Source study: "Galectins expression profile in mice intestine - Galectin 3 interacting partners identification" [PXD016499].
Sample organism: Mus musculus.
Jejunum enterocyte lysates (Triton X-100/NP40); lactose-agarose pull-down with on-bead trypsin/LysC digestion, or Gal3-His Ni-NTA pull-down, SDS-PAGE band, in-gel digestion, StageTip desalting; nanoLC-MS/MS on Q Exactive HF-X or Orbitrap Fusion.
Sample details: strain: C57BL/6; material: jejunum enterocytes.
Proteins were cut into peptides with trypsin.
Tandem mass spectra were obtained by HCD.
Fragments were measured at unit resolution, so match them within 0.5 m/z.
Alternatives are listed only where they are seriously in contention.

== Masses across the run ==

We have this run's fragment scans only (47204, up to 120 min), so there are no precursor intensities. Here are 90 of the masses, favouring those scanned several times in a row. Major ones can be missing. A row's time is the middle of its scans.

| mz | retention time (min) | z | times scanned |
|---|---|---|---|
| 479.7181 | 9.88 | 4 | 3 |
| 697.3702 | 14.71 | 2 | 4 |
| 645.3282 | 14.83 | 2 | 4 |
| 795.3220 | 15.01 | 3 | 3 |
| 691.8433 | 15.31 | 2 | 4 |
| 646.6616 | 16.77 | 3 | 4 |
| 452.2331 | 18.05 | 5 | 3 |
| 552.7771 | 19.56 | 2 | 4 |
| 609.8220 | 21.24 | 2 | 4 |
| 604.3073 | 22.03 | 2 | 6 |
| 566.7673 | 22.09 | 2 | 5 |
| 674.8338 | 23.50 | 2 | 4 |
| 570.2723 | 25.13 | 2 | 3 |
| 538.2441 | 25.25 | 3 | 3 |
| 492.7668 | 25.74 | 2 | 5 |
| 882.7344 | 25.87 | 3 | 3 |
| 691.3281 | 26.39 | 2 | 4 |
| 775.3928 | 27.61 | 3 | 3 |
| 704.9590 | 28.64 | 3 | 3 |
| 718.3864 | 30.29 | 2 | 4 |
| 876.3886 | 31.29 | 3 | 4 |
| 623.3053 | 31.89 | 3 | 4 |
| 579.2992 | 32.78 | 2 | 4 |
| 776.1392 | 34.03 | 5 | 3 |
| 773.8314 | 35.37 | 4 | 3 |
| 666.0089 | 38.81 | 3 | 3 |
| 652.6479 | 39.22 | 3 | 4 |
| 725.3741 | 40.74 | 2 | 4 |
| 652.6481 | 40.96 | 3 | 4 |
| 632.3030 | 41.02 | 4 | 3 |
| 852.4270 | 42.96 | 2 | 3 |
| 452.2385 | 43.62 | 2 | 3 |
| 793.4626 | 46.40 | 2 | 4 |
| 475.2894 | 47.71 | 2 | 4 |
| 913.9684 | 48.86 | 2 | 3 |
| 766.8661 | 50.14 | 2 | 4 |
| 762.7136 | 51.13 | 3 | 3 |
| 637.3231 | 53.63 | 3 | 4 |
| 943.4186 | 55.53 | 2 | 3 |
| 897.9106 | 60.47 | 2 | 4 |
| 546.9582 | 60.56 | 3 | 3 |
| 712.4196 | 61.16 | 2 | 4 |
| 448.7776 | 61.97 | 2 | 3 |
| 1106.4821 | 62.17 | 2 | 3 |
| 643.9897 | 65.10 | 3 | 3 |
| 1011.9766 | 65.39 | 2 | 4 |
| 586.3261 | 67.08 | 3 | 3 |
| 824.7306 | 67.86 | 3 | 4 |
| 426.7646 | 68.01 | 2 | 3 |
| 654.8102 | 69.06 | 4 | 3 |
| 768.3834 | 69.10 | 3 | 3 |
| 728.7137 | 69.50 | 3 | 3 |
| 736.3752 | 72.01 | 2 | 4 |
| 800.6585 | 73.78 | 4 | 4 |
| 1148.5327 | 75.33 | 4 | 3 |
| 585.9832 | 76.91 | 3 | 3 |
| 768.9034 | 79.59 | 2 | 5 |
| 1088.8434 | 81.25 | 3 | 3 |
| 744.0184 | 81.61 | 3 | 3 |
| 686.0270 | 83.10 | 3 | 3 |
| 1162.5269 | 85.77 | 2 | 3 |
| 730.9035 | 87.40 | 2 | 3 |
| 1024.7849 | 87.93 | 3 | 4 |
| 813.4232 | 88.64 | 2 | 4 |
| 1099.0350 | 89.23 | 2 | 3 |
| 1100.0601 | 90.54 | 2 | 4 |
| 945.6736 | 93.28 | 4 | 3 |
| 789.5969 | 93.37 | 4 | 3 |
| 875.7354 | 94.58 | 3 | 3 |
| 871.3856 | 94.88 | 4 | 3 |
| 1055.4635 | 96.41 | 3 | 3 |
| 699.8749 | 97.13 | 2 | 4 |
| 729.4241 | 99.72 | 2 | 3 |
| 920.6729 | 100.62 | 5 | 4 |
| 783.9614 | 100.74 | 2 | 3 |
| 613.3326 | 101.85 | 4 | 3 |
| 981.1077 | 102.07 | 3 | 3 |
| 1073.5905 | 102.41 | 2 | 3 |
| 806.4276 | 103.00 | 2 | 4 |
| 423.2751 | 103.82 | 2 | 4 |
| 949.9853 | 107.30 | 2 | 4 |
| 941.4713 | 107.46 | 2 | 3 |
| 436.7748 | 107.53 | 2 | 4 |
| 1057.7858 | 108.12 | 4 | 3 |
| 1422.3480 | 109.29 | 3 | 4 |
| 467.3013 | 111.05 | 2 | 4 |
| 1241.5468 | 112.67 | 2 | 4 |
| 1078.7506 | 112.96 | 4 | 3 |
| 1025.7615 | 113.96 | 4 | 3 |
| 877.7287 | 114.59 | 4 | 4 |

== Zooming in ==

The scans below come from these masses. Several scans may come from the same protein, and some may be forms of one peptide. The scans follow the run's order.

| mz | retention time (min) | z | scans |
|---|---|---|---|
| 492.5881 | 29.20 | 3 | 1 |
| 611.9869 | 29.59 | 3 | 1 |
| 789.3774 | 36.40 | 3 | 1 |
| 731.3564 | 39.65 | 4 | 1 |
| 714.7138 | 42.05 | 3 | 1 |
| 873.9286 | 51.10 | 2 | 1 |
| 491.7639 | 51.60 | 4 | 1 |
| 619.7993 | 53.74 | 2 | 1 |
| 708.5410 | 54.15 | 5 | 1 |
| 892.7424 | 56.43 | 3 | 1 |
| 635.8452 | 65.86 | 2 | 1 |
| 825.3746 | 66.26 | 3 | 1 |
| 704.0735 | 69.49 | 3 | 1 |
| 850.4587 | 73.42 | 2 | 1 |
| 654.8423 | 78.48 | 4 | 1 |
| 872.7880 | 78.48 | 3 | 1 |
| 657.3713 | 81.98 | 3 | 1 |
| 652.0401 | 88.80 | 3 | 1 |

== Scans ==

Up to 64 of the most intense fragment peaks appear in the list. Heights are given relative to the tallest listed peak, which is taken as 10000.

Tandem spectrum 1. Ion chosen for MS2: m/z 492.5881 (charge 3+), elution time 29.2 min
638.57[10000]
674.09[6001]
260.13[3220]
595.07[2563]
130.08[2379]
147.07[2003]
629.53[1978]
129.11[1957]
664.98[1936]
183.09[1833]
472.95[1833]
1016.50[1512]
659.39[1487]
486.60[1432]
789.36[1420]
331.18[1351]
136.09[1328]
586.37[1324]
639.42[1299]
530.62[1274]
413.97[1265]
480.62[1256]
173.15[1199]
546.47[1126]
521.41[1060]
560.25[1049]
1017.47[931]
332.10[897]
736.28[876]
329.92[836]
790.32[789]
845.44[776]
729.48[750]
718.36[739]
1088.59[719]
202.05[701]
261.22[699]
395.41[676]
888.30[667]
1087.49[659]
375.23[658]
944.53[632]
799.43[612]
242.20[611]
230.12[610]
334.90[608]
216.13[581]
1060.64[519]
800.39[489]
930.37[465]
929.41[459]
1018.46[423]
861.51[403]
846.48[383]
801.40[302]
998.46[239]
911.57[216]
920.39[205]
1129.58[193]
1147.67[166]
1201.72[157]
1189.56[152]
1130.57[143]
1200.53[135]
Call: [+42.0106]-SASEDVWRKDLK, probability 99%
From: Sulfotransferase 1B1 (Sult1b1, Q9QWG7)
Interpreted peaks: y1-H2O = 129.11; b1 or y1-NH3 = 130.08; y1 = 147.07; a2 = 173.15; b2-H2O = 183.09; y2-H2O = 242.20; y2 = 260.13; y3 = 375.23; y7^2+ = 472.95; prec-H2O^3+ = 486.60; y8-H2O^2+ = 521.41; y8^2+ = 530.62; y9^2+ = 595.07; y10-H2O^2+ = 629.53; y10^2+ = 638.57; y5 = 659.39; y11^2+ = 674.09; y6 = 845.44; y6 isotope = 846.48; y7 = 944.53

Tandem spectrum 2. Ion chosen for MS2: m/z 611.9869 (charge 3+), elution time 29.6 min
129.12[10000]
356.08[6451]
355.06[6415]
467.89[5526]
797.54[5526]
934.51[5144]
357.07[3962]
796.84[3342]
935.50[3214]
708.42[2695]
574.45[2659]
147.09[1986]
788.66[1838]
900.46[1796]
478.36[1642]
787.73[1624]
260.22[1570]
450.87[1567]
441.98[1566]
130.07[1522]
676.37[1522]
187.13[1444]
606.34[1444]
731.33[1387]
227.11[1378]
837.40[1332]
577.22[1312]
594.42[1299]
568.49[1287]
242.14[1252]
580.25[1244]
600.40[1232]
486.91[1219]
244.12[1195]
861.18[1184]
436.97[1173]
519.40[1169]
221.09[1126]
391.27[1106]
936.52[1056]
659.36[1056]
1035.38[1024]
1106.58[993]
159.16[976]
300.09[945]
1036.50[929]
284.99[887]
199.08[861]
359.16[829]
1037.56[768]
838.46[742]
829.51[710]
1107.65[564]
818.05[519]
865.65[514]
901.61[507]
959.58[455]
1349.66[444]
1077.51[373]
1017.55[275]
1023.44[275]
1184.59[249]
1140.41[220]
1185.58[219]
Call: LKDQDKATPEMVSMLK, probability 99%
From: Glutaryl-CoA dehydrogenase, mitochondrial (Gcdh, Q60759)
Interpreted peaks: y1-H2O = 129.12; y1 = 147.09; b2 = 242.14; y2 = 260.22; y6^2+ = 355.06; y3 = 391.27; b8-H2O^2+ = 441.98; b8^2+ or y12^3+ = 450.87; y8^2+ = 467.89; y4 = 478.36; y15^3+ = 574.45; y5 = 577.22; b5 = 600.40; prec-H2O^3+ = 606.34; y6 = 708.42; y14^2+ = 796.84; y7 = 837.40; y7 isotope = 838.46; y15^2+ = 861.18; b8 = 900.46; b8 isotope = 901.61; y8 = 934.51; y8 isotope = 935.50; y9-H2O = 1017.55; y10 = 1106.58; y10 isotope = 1107.65; y12 = 1349.66

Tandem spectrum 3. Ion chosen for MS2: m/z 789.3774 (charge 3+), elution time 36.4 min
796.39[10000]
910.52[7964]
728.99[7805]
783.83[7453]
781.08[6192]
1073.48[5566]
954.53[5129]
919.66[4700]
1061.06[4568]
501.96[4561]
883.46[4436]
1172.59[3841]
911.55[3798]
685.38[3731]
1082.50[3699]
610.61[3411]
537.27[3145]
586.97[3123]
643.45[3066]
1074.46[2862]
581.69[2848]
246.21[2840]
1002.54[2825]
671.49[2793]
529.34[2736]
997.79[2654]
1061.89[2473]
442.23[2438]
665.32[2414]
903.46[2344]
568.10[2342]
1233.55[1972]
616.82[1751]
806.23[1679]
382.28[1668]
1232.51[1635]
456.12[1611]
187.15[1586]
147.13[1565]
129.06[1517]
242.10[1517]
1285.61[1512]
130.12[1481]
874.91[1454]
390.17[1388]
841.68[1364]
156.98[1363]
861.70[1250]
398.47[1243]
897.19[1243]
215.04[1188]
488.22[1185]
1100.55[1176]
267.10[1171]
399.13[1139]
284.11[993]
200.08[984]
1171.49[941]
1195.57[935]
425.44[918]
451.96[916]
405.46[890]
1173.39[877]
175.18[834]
Call: AWDWRETGTEHSPGVQPADVK, probability 90%
From: Mth938 domain-containing protein (Aamdc, Q8R0P4)
Interpreted peaks: y1-H2O = 129.06; y1 = 147.13; y2 = 246.21; b8^2+ = 501.96; y5 = 529.34; y11^2+ = 568.10; b10^2+ = 616.82; b11^2+ = 685.38; b12^2+ = 728.99; prec-H2O^3+ = 783.83; b14^2+ = 806.23; y9 = 910.52; y9 isotope = 911.55; b16^2+ = 919.66; y18^2+ or y10 = 997.79; b8 = 1002.54; b19^2+ = 1061.06; b10 = 1232.51

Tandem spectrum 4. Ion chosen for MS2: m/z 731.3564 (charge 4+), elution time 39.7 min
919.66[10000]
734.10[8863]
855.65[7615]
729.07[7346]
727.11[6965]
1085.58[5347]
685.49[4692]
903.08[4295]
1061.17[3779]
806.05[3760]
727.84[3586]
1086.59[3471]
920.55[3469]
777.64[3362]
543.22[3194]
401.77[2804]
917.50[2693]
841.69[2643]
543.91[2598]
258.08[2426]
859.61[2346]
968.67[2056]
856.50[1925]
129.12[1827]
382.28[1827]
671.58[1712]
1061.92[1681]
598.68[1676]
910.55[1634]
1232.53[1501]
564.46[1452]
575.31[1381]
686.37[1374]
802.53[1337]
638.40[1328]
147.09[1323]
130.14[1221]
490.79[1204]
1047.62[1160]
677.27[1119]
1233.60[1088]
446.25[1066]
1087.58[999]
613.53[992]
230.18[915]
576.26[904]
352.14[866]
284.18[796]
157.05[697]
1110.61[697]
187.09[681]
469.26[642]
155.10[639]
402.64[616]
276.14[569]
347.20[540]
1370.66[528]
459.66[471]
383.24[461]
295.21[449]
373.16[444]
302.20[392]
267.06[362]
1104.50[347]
Against scan 3, this peptide measures about 556.29 Da heavier. The peaks in common include that scan's b10, b12^2+, b14^2+, b16^2+, b19^2+ and y1. Moved by the same mass: scan 3's y2 to 802.53 (y7 here), y5 to 1085.58 (y10 here).
Call: AWDWRETGTEHSPGVQPADVKEVAEK, probability 99%
From: Mth938 domain-containing protein (Aamdc, Q8R0P4)
Interpreted peaks: y1-H2O = 129.12; y1 = 147.09; b3^2+ = 187.09; a2 = 230.18; b2 = 258.08; y2 = 276.14; y3 = 347.20; y6^2+ = 352.14; b3 = 373.16; y7^2+ = 401.77; y4 = 446.25; y10^2+ or b9-H2O^2+ = 543.22; y16^3+ = 564.46; y5 = 575.31; b16^3+ = 613.53; y13^2+ or b11^2+ = 685.49; prec-H2O^4+ = 727.11; b12^2+ = 729.07; y14^2+ = 734.10; y15^2+ or b13^2+ = 777.64; y7 = 802.53; b14^2+ = 806.05; b15^2+ = 855.65; b23^3+ = 859.61; y17^2+ or b16-H2O^2+ = 910.55; y8 = 917.50; b16^2+ = 919.66; b19^2+ = 1061.17; y10 = 1085.58; y10 isotope = 1086.59; y21^2+ = 1104.50; b20^2+ = 1110.61; b10 = 1232.53; b10 isotope = 1233.60

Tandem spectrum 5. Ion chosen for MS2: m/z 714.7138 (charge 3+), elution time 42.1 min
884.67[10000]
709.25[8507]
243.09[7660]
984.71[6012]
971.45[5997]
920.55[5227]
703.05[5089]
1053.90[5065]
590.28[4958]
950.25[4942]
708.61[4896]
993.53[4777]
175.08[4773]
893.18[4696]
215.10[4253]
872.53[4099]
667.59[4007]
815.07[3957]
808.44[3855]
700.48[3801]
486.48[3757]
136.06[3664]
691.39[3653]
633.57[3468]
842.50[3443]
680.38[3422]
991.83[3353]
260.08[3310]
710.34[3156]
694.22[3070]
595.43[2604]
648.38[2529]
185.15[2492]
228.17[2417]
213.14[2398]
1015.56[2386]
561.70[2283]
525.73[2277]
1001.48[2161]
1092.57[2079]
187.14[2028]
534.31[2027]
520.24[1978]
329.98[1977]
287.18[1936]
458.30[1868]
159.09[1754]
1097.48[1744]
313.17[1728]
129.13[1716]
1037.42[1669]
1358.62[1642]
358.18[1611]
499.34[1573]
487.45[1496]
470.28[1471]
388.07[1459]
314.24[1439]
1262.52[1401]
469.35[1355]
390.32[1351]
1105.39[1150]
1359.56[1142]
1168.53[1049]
Call: AASGAPLRPATVLGTMEMGRR, probability 99%
From: Aflatoxin B1 aldehyde reductase member 2 (Akr7a2, Q8CG76)
Interpreted peaks: y1 = 175.08; b6^2+ = 228.17; b4 = 287.18; y2-H2O = 313.17; b5 = 358.18; y3 = 388.07; y6^2+ = 390.32; y8^2+ = 469.35; y9^2+ or y14^3+ = 525.73; y5 = 648.38; y19^3+ = 667.59; y20^3+ = 691.39; prec-H2O^3+ = 708.61; y16^2+ = 893.18; b20^2+ = 984.71; b11 = 993.53; b12 = 1092.57; b14 = 1262.52

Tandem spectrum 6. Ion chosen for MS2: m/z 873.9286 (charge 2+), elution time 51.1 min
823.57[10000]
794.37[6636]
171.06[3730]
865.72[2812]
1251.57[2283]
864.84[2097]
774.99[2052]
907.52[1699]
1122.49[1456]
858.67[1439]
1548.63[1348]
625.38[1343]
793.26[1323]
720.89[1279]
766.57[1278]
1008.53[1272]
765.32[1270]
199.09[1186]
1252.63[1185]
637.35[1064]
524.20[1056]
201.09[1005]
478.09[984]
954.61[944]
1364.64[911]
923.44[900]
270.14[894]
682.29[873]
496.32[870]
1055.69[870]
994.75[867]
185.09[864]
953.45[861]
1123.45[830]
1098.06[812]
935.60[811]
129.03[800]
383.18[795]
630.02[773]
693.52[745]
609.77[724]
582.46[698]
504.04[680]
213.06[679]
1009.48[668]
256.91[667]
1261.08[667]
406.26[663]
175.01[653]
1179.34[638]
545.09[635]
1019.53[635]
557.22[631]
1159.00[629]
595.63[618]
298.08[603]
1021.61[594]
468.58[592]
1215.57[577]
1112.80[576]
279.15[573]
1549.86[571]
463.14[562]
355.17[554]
Call: TPPSLENTLPQCYQR, probability 90%
From: Zinc transporter 7 (Slc30a7, Q9JKN1)
Interpreted peaks: a2 = 171.06; y1 = 175.01; b2 = 199.09; b3-NH3 = 279.15; a4 = 355.17; b4 = 383.18; b5 = 496.32; b6 = 625.38; y13^2+ = 774.99; y6 = 794.37; y14^2+ = 823.57; prec-H2O^2+ = 864.84; prec-NH3^2+ = 865.72; y7 = 907.52; b9 = 953.45; y8 = 1008.53; y8 isotope = 1009.48; y9 = 1122.49; y9 isotope = 1123.45; y10 = 1251.57; y10 isotope = 1252.63; y11 = 1364.64; y13 = 1548.63

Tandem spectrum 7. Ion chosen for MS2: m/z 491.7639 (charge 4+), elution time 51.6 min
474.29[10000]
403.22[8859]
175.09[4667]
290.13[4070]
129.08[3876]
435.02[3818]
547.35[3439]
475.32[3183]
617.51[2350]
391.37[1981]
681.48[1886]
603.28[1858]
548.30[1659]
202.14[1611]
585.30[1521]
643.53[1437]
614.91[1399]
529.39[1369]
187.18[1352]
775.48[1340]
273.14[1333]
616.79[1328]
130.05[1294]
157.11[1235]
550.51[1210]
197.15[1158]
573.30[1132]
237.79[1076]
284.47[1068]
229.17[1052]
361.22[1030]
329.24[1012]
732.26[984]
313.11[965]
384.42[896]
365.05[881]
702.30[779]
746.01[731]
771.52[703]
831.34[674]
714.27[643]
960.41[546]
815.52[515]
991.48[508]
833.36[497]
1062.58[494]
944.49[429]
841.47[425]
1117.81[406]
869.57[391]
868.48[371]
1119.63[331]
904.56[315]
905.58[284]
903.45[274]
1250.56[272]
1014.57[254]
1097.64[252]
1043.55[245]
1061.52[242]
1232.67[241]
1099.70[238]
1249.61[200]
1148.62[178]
Call: KIASFLDKTLDEEALDR, probability 99%
From: Sulfotransferase 1B1 (Sult1b1, Q9QWG7)
Interpreted peaks: y1-H2O or b3^2+ = 157.11; y1 = 175.09; y3^2+ = 202.14; y4^2+ = 237.79; y2-NH3 = 273.14; y2 = 290.13; b3 = 313.11; y3 = 403.22; y4 = 474.29; y4 isotope = 475.32; b5-H2O = 529.39; b5 = 547.35; b5 isotope = 548.30; b10-H2O^2+ = 550.51; y5-H2O = 585.30; y5 = 603.28; b11^2+ = 616.79; b12^2+ = 681.48; y6-H2O = 714.27; y6 = 732.26; b13^2+ = 746.01; b7 = 775.48; b8 = 903.45; y8 = 960.41; y9-H2O = 1043.55; y9 = 1061.52; b10-H2O = 1099.70; b11 = 1232.67

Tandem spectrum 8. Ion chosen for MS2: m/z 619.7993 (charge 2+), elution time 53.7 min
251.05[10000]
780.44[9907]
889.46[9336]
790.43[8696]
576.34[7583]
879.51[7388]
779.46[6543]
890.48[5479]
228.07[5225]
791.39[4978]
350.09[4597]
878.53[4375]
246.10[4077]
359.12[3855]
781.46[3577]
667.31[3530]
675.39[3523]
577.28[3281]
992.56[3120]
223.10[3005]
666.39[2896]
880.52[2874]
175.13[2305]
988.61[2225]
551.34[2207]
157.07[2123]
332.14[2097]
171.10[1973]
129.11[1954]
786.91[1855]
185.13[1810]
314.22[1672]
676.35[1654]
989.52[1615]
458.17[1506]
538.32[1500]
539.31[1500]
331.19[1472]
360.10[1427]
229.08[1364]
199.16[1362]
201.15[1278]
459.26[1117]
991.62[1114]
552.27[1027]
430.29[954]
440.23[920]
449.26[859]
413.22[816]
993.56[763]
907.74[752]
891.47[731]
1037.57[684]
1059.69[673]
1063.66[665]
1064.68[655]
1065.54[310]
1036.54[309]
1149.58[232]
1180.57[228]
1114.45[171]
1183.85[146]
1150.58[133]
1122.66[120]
Call: M[+15.9949]CVRAEMRAR, probability 90%
From: Torsin-1B (Tor1b, Q9ER41)
Interpreted peaks: y1-H2O = 157.07; y1 = 175.13; a2 = 223.10; y2-H2O = 228.07; y2 = 246.10; b2 = 251.05; b3-H2O = 332.14; b3 = 350.09; y7 = 889.46; y7 isotope = 890.48; y8 = 988.61; y8 isotope = 989.52; a9 = 1036.54

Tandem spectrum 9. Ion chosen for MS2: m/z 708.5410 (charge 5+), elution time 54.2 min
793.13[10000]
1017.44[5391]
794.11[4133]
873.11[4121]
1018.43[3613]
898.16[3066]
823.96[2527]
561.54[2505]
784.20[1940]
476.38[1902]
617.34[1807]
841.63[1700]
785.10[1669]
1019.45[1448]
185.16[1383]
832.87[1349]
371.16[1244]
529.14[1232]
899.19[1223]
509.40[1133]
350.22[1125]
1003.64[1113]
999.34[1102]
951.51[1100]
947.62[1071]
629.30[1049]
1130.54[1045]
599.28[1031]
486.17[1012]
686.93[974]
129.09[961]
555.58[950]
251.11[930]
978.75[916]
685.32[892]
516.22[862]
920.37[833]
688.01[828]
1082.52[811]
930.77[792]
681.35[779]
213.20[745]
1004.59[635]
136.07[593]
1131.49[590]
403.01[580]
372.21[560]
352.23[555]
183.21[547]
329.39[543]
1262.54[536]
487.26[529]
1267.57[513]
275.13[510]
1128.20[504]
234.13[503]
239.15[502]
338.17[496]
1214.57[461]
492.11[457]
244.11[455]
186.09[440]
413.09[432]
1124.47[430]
Call: IVHHTSFEMMKENPLVNYTHLPTAMMDHSK, probability 99%
From: Sulfotransferase 1B1 (Sult1b1, Q9QWG7)
Interpreted peaks: y1-H2O = 129.09; imm(Y) = 136.07; a2 = 185.16; b2 = 213.20; y2 = 234.13; b6^2+ = 338.17; b3 = 350.22; y3 = 371.16; b8^2+ = 476.38; y4 = 486.17; y9^2+ = 509.40; y5-H2O or b15^3+ = 599.28; y5 = 617.34; b13^2+ = 793.13; b14^2+ or b21^3+ = 841.63; y15^2+ = 873.11; b15^2+ = 898.16; y8 = 920.37; b16^2+ = 947.62; b8 = 951.51; y9-H2O = 999.34; y9 = 1017.44; y9 isotope = 1018.43; b9 = 1082.52; y10 = 1130.54; y10 isotope = 1131.49; y11 = 1267.57

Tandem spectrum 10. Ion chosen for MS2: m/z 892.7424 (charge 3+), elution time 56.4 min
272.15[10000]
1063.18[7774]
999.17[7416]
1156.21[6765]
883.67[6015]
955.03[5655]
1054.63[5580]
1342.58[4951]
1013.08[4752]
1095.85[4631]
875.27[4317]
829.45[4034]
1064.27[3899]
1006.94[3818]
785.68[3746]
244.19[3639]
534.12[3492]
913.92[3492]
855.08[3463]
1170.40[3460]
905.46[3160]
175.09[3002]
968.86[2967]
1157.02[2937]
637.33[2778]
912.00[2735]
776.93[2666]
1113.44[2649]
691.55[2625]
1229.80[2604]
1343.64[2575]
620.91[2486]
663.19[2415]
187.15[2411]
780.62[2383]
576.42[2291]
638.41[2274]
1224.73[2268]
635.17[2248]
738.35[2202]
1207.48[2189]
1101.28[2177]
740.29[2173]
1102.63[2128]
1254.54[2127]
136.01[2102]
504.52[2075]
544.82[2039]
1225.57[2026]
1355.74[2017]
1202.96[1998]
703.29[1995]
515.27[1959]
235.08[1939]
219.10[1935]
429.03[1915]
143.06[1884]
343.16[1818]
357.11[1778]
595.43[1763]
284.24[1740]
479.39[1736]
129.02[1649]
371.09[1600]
Call: SMM[+15.9949]SVQSSLVMHPIYTYGSEEQR, probability 70%; or SM[+15.9949]MSVQSSLVMHPIYTYGSEEQR, probability 20%
From: Glutaryl-CoA dehydrogenase, mitochondrial (Gcdh, Q60759)
Interpreted peaks (first sequence): imm(Y) = 136.01; y1 = 175.09; b2 = 219.10; b5-H2O or b10^2+ = 534.12; y16^3+ = 637.33; y12^2+ = 740.29; y15^2+ = 912.00; y17^2+ = 999.17; y18^2+ = 1063.18; y20^2+ = 1156.21; y21^2+ = 1229.80; y11 = 1342.58; y11 isotope = 1343.64

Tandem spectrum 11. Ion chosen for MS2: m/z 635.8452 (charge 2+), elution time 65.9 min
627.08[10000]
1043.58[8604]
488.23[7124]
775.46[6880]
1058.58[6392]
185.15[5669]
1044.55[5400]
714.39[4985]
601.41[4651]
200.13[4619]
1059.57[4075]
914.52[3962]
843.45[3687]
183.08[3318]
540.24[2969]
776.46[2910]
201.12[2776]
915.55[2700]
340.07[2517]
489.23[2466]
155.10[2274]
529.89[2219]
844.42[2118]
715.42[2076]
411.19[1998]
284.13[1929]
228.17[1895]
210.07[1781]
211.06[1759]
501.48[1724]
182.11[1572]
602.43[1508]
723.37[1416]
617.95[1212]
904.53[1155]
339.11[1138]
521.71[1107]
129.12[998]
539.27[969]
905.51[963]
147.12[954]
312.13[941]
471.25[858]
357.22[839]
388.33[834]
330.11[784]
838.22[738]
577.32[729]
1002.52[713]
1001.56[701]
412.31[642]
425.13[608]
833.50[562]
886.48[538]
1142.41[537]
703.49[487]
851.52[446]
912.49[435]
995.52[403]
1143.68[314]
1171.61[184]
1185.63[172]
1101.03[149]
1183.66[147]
Call: QVEAELLPCLR, probability 90%
From: Aflatoxin B1 aldehyde reductase member 2 (Akr7a2, Q8CG76)
Interpreted peaks: a2 = 200.13; b2-H2O = 210.07; b2 = 228.17; b3-H2O = 339.11; b3-NH3 = 340.07; b3 = 357.22; b4-NH3 = 411.19; b4-NH3 isotope = 412.31; y4-NH3 = 471.25; y4 = 488.23; y4 isotope = 489.23; b5-H2O = 539.27; b5-NH3 = 540.24; y5 = 601.41; y5 isotope = 602.43; prec-H2O^2+ = 627.08; y6 = 714.39; y6 isotope = 715.42; y7 = 843.45; y7 isotope = 844.42; y8 = 914.52; y8 isotope = 915.55; y9 = 1043.58; y9 isotope = 1044.55

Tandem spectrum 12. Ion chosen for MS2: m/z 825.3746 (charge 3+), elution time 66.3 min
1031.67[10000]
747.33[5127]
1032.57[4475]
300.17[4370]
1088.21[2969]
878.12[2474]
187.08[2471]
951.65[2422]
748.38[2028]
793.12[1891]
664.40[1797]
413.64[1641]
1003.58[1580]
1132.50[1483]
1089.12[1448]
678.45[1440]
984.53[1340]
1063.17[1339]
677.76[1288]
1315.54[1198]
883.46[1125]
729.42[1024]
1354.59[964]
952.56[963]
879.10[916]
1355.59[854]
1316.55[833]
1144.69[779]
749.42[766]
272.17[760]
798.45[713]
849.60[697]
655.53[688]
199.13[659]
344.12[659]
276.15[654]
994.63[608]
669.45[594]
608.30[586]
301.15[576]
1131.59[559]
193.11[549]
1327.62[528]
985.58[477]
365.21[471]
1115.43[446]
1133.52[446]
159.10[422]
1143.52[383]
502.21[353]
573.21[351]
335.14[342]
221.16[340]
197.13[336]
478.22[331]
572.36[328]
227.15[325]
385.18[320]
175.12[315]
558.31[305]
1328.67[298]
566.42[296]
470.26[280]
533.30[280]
Call: GELLGCFGLTEPNHGSDPGGMETR, probability 90%
From: Glutaryl-CoA dehydrogenase, mitochondrial (Gcdh, Q60759)
Interpreted peaks: a2 = 159.10; y1 = 175.12; b2 = 187.08; a3 = 272.17; y2 = 276.15; b3 = 300.17; b5 = 470.26; y11^2+ = 572.36; b6 = 573.21; y13^2+ = 677.76; y7-H2O = 729.42; y7 = 747.33; y7 isotope = 748.38; y15^2+ = 793.12; y16^2+ = 849.60; y17^2+ = 878.12; y18^2+ = 951.65; y20^2+ = 1031.67; y21^2+ = 1088.21; y11 = 1143.52; y22^2+ = 1144.69; y13 = 1354.59; y13 isotope = 1355.59

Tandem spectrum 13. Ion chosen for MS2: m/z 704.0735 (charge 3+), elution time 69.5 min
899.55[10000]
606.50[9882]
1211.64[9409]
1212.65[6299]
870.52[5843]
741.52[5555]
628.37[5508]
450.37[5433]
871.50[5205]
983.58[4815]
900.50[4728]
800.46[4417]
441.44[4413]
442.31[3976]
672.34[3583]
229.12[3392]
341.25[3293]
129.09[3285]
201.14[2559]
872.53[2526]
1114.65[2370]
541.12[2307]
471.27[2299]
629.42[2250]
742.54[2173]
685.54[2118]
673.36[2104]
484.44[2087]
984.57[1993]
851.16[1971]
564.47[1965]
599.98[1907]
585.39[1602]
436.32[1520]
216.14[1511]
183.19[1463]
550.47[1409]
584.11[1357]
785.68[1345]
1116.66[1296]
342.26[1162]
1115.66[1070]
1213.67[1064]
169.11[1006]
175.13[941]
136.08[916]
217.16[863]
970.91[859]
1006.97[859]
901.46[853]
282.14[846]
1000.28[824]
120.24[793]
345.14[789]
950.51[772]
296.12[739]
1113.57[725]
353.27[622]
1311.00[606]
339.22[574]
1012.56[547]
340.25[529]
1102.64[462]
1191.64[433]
Call: RDVITSKVPMLELSVPGIR, probability 99%
From: Sulfotransferase 1B1 (Sult1b1, Q9QWG7)
Interpreted peaks: a1 = 129.09; y1 = 175.13; y3 = 345.14; b3-H2O = 353.27; y4 = 442.31; b8^2+ = 450.37; b10^2+ = 564.47; b5 = 585.39; y11^2+ = 606.50; y6 = 628.37; y6 isotope = 629.42; b6 = 672.34; b12^2+ = 685.54; y7 = 741.52; y7 isotope = 742.54; b14^2+ = 785.68; b7 = 800.46; y8 = 870.52; b8 = 899.55; b8 isotope = 900.50; y9 = 983.58; y9 isotope = 984.57; y10 = 1114.65; y10 isotope = 1115.66; y11 = 1211.64; y11 isotope = 1212.65

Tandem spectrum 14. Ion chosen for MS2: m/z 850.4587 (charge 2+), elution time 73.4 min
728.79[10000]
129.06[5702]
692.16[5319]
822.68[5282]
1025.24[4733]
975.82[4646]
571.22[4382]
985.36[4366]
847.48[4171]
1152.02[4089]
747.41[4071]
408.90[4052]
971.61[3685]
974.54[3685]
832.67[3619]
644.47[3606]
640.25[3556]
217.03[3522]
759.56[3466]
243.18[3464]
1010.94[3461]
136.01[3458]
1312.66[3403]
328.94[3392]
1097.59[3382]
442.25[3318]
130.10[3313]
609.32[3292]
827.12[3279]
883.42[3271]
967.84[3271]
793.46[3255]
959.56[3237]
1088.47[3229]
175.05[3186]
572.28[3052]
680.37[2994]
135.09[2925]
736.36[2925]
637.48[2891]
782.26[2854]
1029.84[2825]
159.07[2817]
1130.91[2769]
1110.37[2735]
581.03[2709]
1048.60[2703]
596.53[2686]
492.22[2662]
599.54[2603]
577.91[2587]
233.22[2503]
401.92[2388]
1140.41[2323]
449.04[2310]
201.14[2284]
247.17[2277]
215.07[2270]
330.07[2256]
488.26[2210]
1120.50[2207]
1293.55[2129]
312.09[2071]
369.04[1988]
Call: MGNVPLLREVGKCQR, probability 45%; or another sequence or form, probability 55%
From: Proton-coupled amino acid transporter 3 (Slc36a3, Q811P0), if the peptide is right
Interpreted peaks: y1 = 175.05; y8^2+ = 488.26; y9 = 1088.47

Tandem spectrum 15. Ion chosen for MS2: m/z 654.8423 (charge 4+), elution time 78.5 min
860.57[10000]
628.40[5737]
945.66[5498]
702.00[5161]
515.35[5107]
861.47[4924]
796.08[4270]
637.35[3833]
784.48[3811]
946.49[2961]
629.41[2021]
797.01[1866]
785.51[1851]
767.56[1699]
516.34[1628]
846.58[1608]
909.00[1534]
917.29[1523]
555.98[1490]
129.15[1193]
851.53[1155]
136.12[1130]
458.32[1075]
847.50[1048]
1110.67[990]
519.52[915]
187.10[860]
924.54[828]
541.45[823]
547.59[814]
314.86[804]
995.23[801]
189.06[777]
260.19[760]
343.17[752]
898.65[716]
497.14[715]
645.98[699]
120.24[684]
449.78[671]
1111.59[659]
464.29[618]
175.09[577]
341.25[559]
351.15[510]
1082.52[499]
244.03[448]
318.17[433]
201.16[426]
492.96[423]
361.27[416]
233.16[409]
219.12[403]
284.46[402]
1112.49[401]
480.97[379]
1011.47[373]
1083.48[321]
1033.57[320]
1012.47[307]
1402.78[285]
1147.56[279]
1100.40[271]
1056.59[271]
Call: NEVFHRDIVYEMGELGVLGPTIK, probability 99%
From: Glutaryl-CoA dehydrogenase, mitochondrial (Gcdh, Q60759)
Interpreted peaks: imm(F) = 120.24; y1-H2O = 129.15; imm(Y) = 136.12; b2 = 244.03; y2 = 260.19; y6^2+ = 314.86; b3 = 343.17; y3 = 361.27; y4 = 458.32; y5 = 515.35; y5 isotope = 516.34; b9^2+ = 555.98; y6 = 628.40; y6 isotope = 629.41; b10^2+ = 637.35; b11^2+ = 702.00; b12^2+ = 767.56; y8 = 784.48; y8 isotope = 785.51; b13^2+ = 796.08; b15^2+ or y17^2+ = 917.29; b16^2+ = 945.66; b17^2+ = 995.23; b8 = 1011.47; b9 = 1110.67; b9 isotope = 1111.59; b11 = 1402.78

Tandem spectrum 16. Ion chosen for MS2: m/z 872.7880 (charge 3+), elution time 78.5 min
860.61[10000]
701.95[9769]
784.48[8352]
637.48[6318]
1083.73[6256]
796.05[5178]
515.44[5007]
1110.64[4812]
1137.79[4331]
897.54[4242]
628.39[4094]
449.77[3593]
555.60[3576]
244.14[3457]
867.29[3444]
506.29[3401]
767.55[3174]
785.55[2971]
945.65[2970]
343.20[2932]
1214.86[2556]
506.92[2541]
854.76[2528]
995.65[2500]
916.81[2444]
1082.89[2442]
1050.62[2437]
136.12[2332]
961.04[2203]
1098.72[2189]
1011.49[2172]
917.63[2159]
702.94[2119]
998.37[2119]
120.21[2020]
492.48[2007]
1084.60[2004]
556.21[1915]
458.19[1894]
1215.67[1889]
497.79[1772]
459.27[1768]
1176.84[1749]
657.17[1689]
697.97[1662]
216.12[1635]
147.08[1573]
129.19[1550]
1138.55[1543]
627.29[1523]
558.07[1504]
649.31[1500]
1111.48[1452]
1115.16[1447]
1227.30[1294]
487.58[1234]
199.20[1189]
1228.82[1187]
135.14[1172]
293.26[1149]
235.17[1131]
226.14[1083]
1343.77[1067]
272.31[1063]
The same neutral mass as scan 15, at another charge and at about the same time. Shared peaks include scan 15's b11^2+, b12^2+, b13^2+, b16^2+, y4, y5, y6 and y8.
Call: NEVFHRDIVYEMGELGVLGPTIK, probability 99%
From: Glutaryl-CoA dehydrogenase, mitochondrial (Gcdh, Q60759)
Interpreted peaks: imm(F) = 120.21; y1-H2O = 129.19; imm(Y) = 136.12; y1 = 147.08; a2 = 216.12; b2-H2O = 226.14; b2 = 244.14; b3 = 343.20; b7^2+ = 449.77; y4 = 458.19; b8^2+ = 506.29; y5 = 515.44; b5 = 627.29; y6 = 628.39; b10^2+ = 637.48; b11^2+ = 701.95; b12^2+ = 767.55; y8 = 784.48; y8 isotope = 785.55; b13^2+ = 796.05; y9 = 897.54; b16^2+ = 945.65; y18^2+ = 995.65; b8 = 1011.49; y11 = 1083.73; y11 isotope = 1084.60; b9 = 1110.64; b9 isotope = 1111.48; y20^2+ = 1137.79; y12 = 1214.86; y12 isotope = 1215.67; y13 = 1343.77

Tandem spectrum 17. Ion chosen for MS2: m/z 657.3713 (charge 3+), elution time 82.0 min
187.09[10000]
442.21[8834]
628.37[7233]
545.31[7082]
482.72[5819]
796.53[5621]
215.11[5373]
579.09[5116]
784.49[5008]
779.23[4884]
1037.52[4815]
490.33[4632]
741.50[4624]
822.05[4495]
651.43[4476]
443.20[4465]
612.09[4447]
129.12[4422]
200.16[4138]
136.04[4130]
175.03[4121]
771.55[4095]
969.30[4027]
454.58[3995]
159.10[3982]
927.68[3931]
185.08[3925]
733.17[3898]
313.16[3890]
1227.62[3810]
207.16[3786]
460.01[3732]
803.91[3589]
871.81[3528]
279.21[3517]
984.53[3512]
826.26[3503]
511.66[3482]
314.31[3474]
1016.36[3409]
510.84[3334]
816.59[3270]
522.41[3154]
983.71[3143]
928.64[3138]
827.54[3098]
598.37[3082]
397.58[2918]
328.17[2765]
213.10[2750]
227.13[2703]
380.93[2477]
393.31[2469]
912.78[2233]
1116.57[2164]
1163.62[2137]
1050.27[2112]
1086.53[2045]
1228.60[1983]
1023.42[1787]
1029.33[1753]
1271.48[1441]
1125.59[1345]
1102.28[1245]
Against scan 13, this peptide measures about 140.11 Da lighter. Recurring here: that scan's y1, y4, y6, y7 and y9.
Call: DVITSKVPM[+15.9949]LELSVPGIR, probability 99%
From: Sulfotransferase 1B1 (Sult1b1, Q9QWG7)
Interpreted peaks: y1 = 175.03; a2 = 187.09; b2 = 215.11; b3 = 328.17; y4 = 442.21; y6 = 628.37; prec-H2O^3+ = 651.43; y7 = 741.50; y14^2+ = 771.55; y15^2+ = 822.05; y9 = 983.71; y11 = 1227.62; y11 isotope = 1228.60

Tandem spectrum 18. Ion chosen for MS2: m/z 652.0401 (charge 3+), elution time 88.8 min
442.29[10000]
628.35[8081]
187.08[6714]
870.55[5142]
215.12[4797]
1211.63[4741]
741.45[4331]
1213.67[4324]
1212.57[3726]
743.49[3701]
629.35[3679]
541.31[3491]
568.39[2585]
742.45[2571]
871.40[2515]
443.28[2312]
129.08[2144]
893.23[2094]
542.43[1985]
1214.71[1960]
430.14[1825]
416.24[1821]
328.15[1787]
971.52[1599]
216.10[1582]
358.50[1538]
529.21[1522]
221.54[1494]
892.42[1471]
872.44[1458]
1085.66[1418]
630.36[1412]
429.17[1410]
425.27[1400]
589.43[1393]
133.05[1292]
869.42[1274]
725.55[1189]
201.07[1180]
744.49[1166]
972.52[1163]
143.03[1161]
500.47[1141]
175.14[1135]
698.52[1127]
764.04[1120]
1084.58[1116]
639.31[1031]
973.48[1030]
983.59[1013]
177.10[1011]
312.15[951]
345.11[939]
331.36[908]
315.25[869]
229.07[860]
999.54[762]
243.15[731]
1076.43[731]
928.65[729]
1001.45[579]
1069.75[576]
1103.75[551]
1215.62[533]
Compared with scan 17, this peptide measures about 15.99 Da lighter. Recurring here: that scan's b2, b3, y1, y4, y6, y7 and y9. Moved by the same mass: that scan's y11 to 1211.63.
Call: DVITSKVPMLELSVPGIR, probability 99%
From: Sulfotransferase 1B1 (Sult1b1, Q9QWG7)
Interpreted peaks: y1 = 175.14; a2 = 187.08; b2 = 215.12; b3 = 328.15; y3 = 345.11; y4-NH3 = 425.27; b4 = 429.17; y4 = 442.29; y4 isotope = 443.28; y5 = 541.31; y6 = 628.35; y6 isotope = 629.35; b13-H2O^2+ = 698.52; y7 = 741.45; y7 isotope = 742.45; b7 = 743.49; b7 isotope = 744.49; y8 = 870.55; y8 isotope = 871.40; b9 = 971.52; b9 isotope = 972.52; y9 = 983.59; b10 = 1084.58; y11 = 1211.63; y11 isotope = 1212.57; b11 = 1213.67; b11 isotope = 1214.71

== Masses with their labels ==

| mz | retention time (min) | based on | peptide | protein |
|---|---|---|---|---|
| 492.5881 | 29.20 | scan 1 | [+42.0106]-SASEDVWRKDLK | Sult1b1 |
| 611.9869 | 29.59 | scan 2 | LKDQDKATPEMVSMLK | Gcdh |
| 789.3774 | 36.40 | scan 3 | AWDWRETGTEHSPGVQPADVK | Aamdc |
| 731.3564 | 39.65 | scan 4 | AWDWRETGTEHSPGVQPADVKEVAEK | Aamdc |
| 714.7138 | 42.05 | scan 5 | AASGAPLRPATVLGTMEMGRR | Akr7a2 |
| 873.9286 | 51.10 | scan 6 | TPPSLENTLPQCYQR | Slc30a7 |
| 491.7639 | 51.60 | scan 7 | KIASFLDKTLDEEALDR | Sult1b1 |
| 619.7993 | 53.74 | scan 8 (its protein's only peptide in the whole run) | M[+15.9949]CVRAEMRAR | Tor1b (rests on one peptide) |
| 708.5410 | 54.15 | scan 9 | IVHHTSFEMMKENPLVNYTHLPTAMMDHSK | Sult1b1 |
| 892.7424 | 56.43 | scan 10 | SMM[+15.9949]SVQSSLVMHPIYTYGSEEQR (site uncertain) | Gcdh |
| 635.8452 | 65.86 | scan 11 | QVEAELLPCLR | Akr7a2 |
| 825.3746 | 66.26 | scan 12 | GELLGCFGLTEPNHGSDPGGMETR | Gcdh |
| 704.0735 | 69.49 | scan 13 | RDVITSKVPMLELSVPGIR | Sult1b1 |
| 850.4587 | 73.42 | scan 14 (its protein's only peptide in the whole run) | MGNVPLLREVGKCQR (only a guess) | Slc36a3, if the peptide is right (rests on one peptide) |
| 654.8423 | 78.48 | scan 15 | NEVFHRDIVYEMGELGVLGPTIK | Gcdh |
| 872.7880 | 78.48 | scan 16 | NEVFHRDIVYEMGELGVLGPTIK | Gcdh |
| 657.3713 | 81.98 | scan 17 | DVITSKVPM[+15.9949]LELSVPGIR | Sult1b1 |
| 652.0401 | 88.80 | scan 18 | DVITSKVPMLELSVPGIR | Sult1b1 |

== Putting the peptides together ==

- Scans 1, 7, 9, 13, 17 and 18: 5 peptides of Sulfotransferase 1B1 (Sult1b1, Q9QWG7). These scans cover residues 2-13, 72-90 and 207-253 of its 299 residues.
- Scans 2, 10, 12, 15 and 16: 4 peptides of Glutaryl-CoA dehydrogenase, mitochondrial (Gcdh, Q60759). These scans cover residues 89-111, 139-161, 171-194 and 356-371 of its 438 residues.
- Scans 3 and 4: 2 peptides of Mth938 domain-containing protein (Aamdc, Q8R0P4). These scans cover residues 35-60 of its 122 residues.
- Scans 5 and 11: 2 peptides of Aflatoxin B1 aldehyde reductase member 2 (Akr7a2, Q8CG76). These scans cover residues 38-58 and 214-224 of its 367 residues.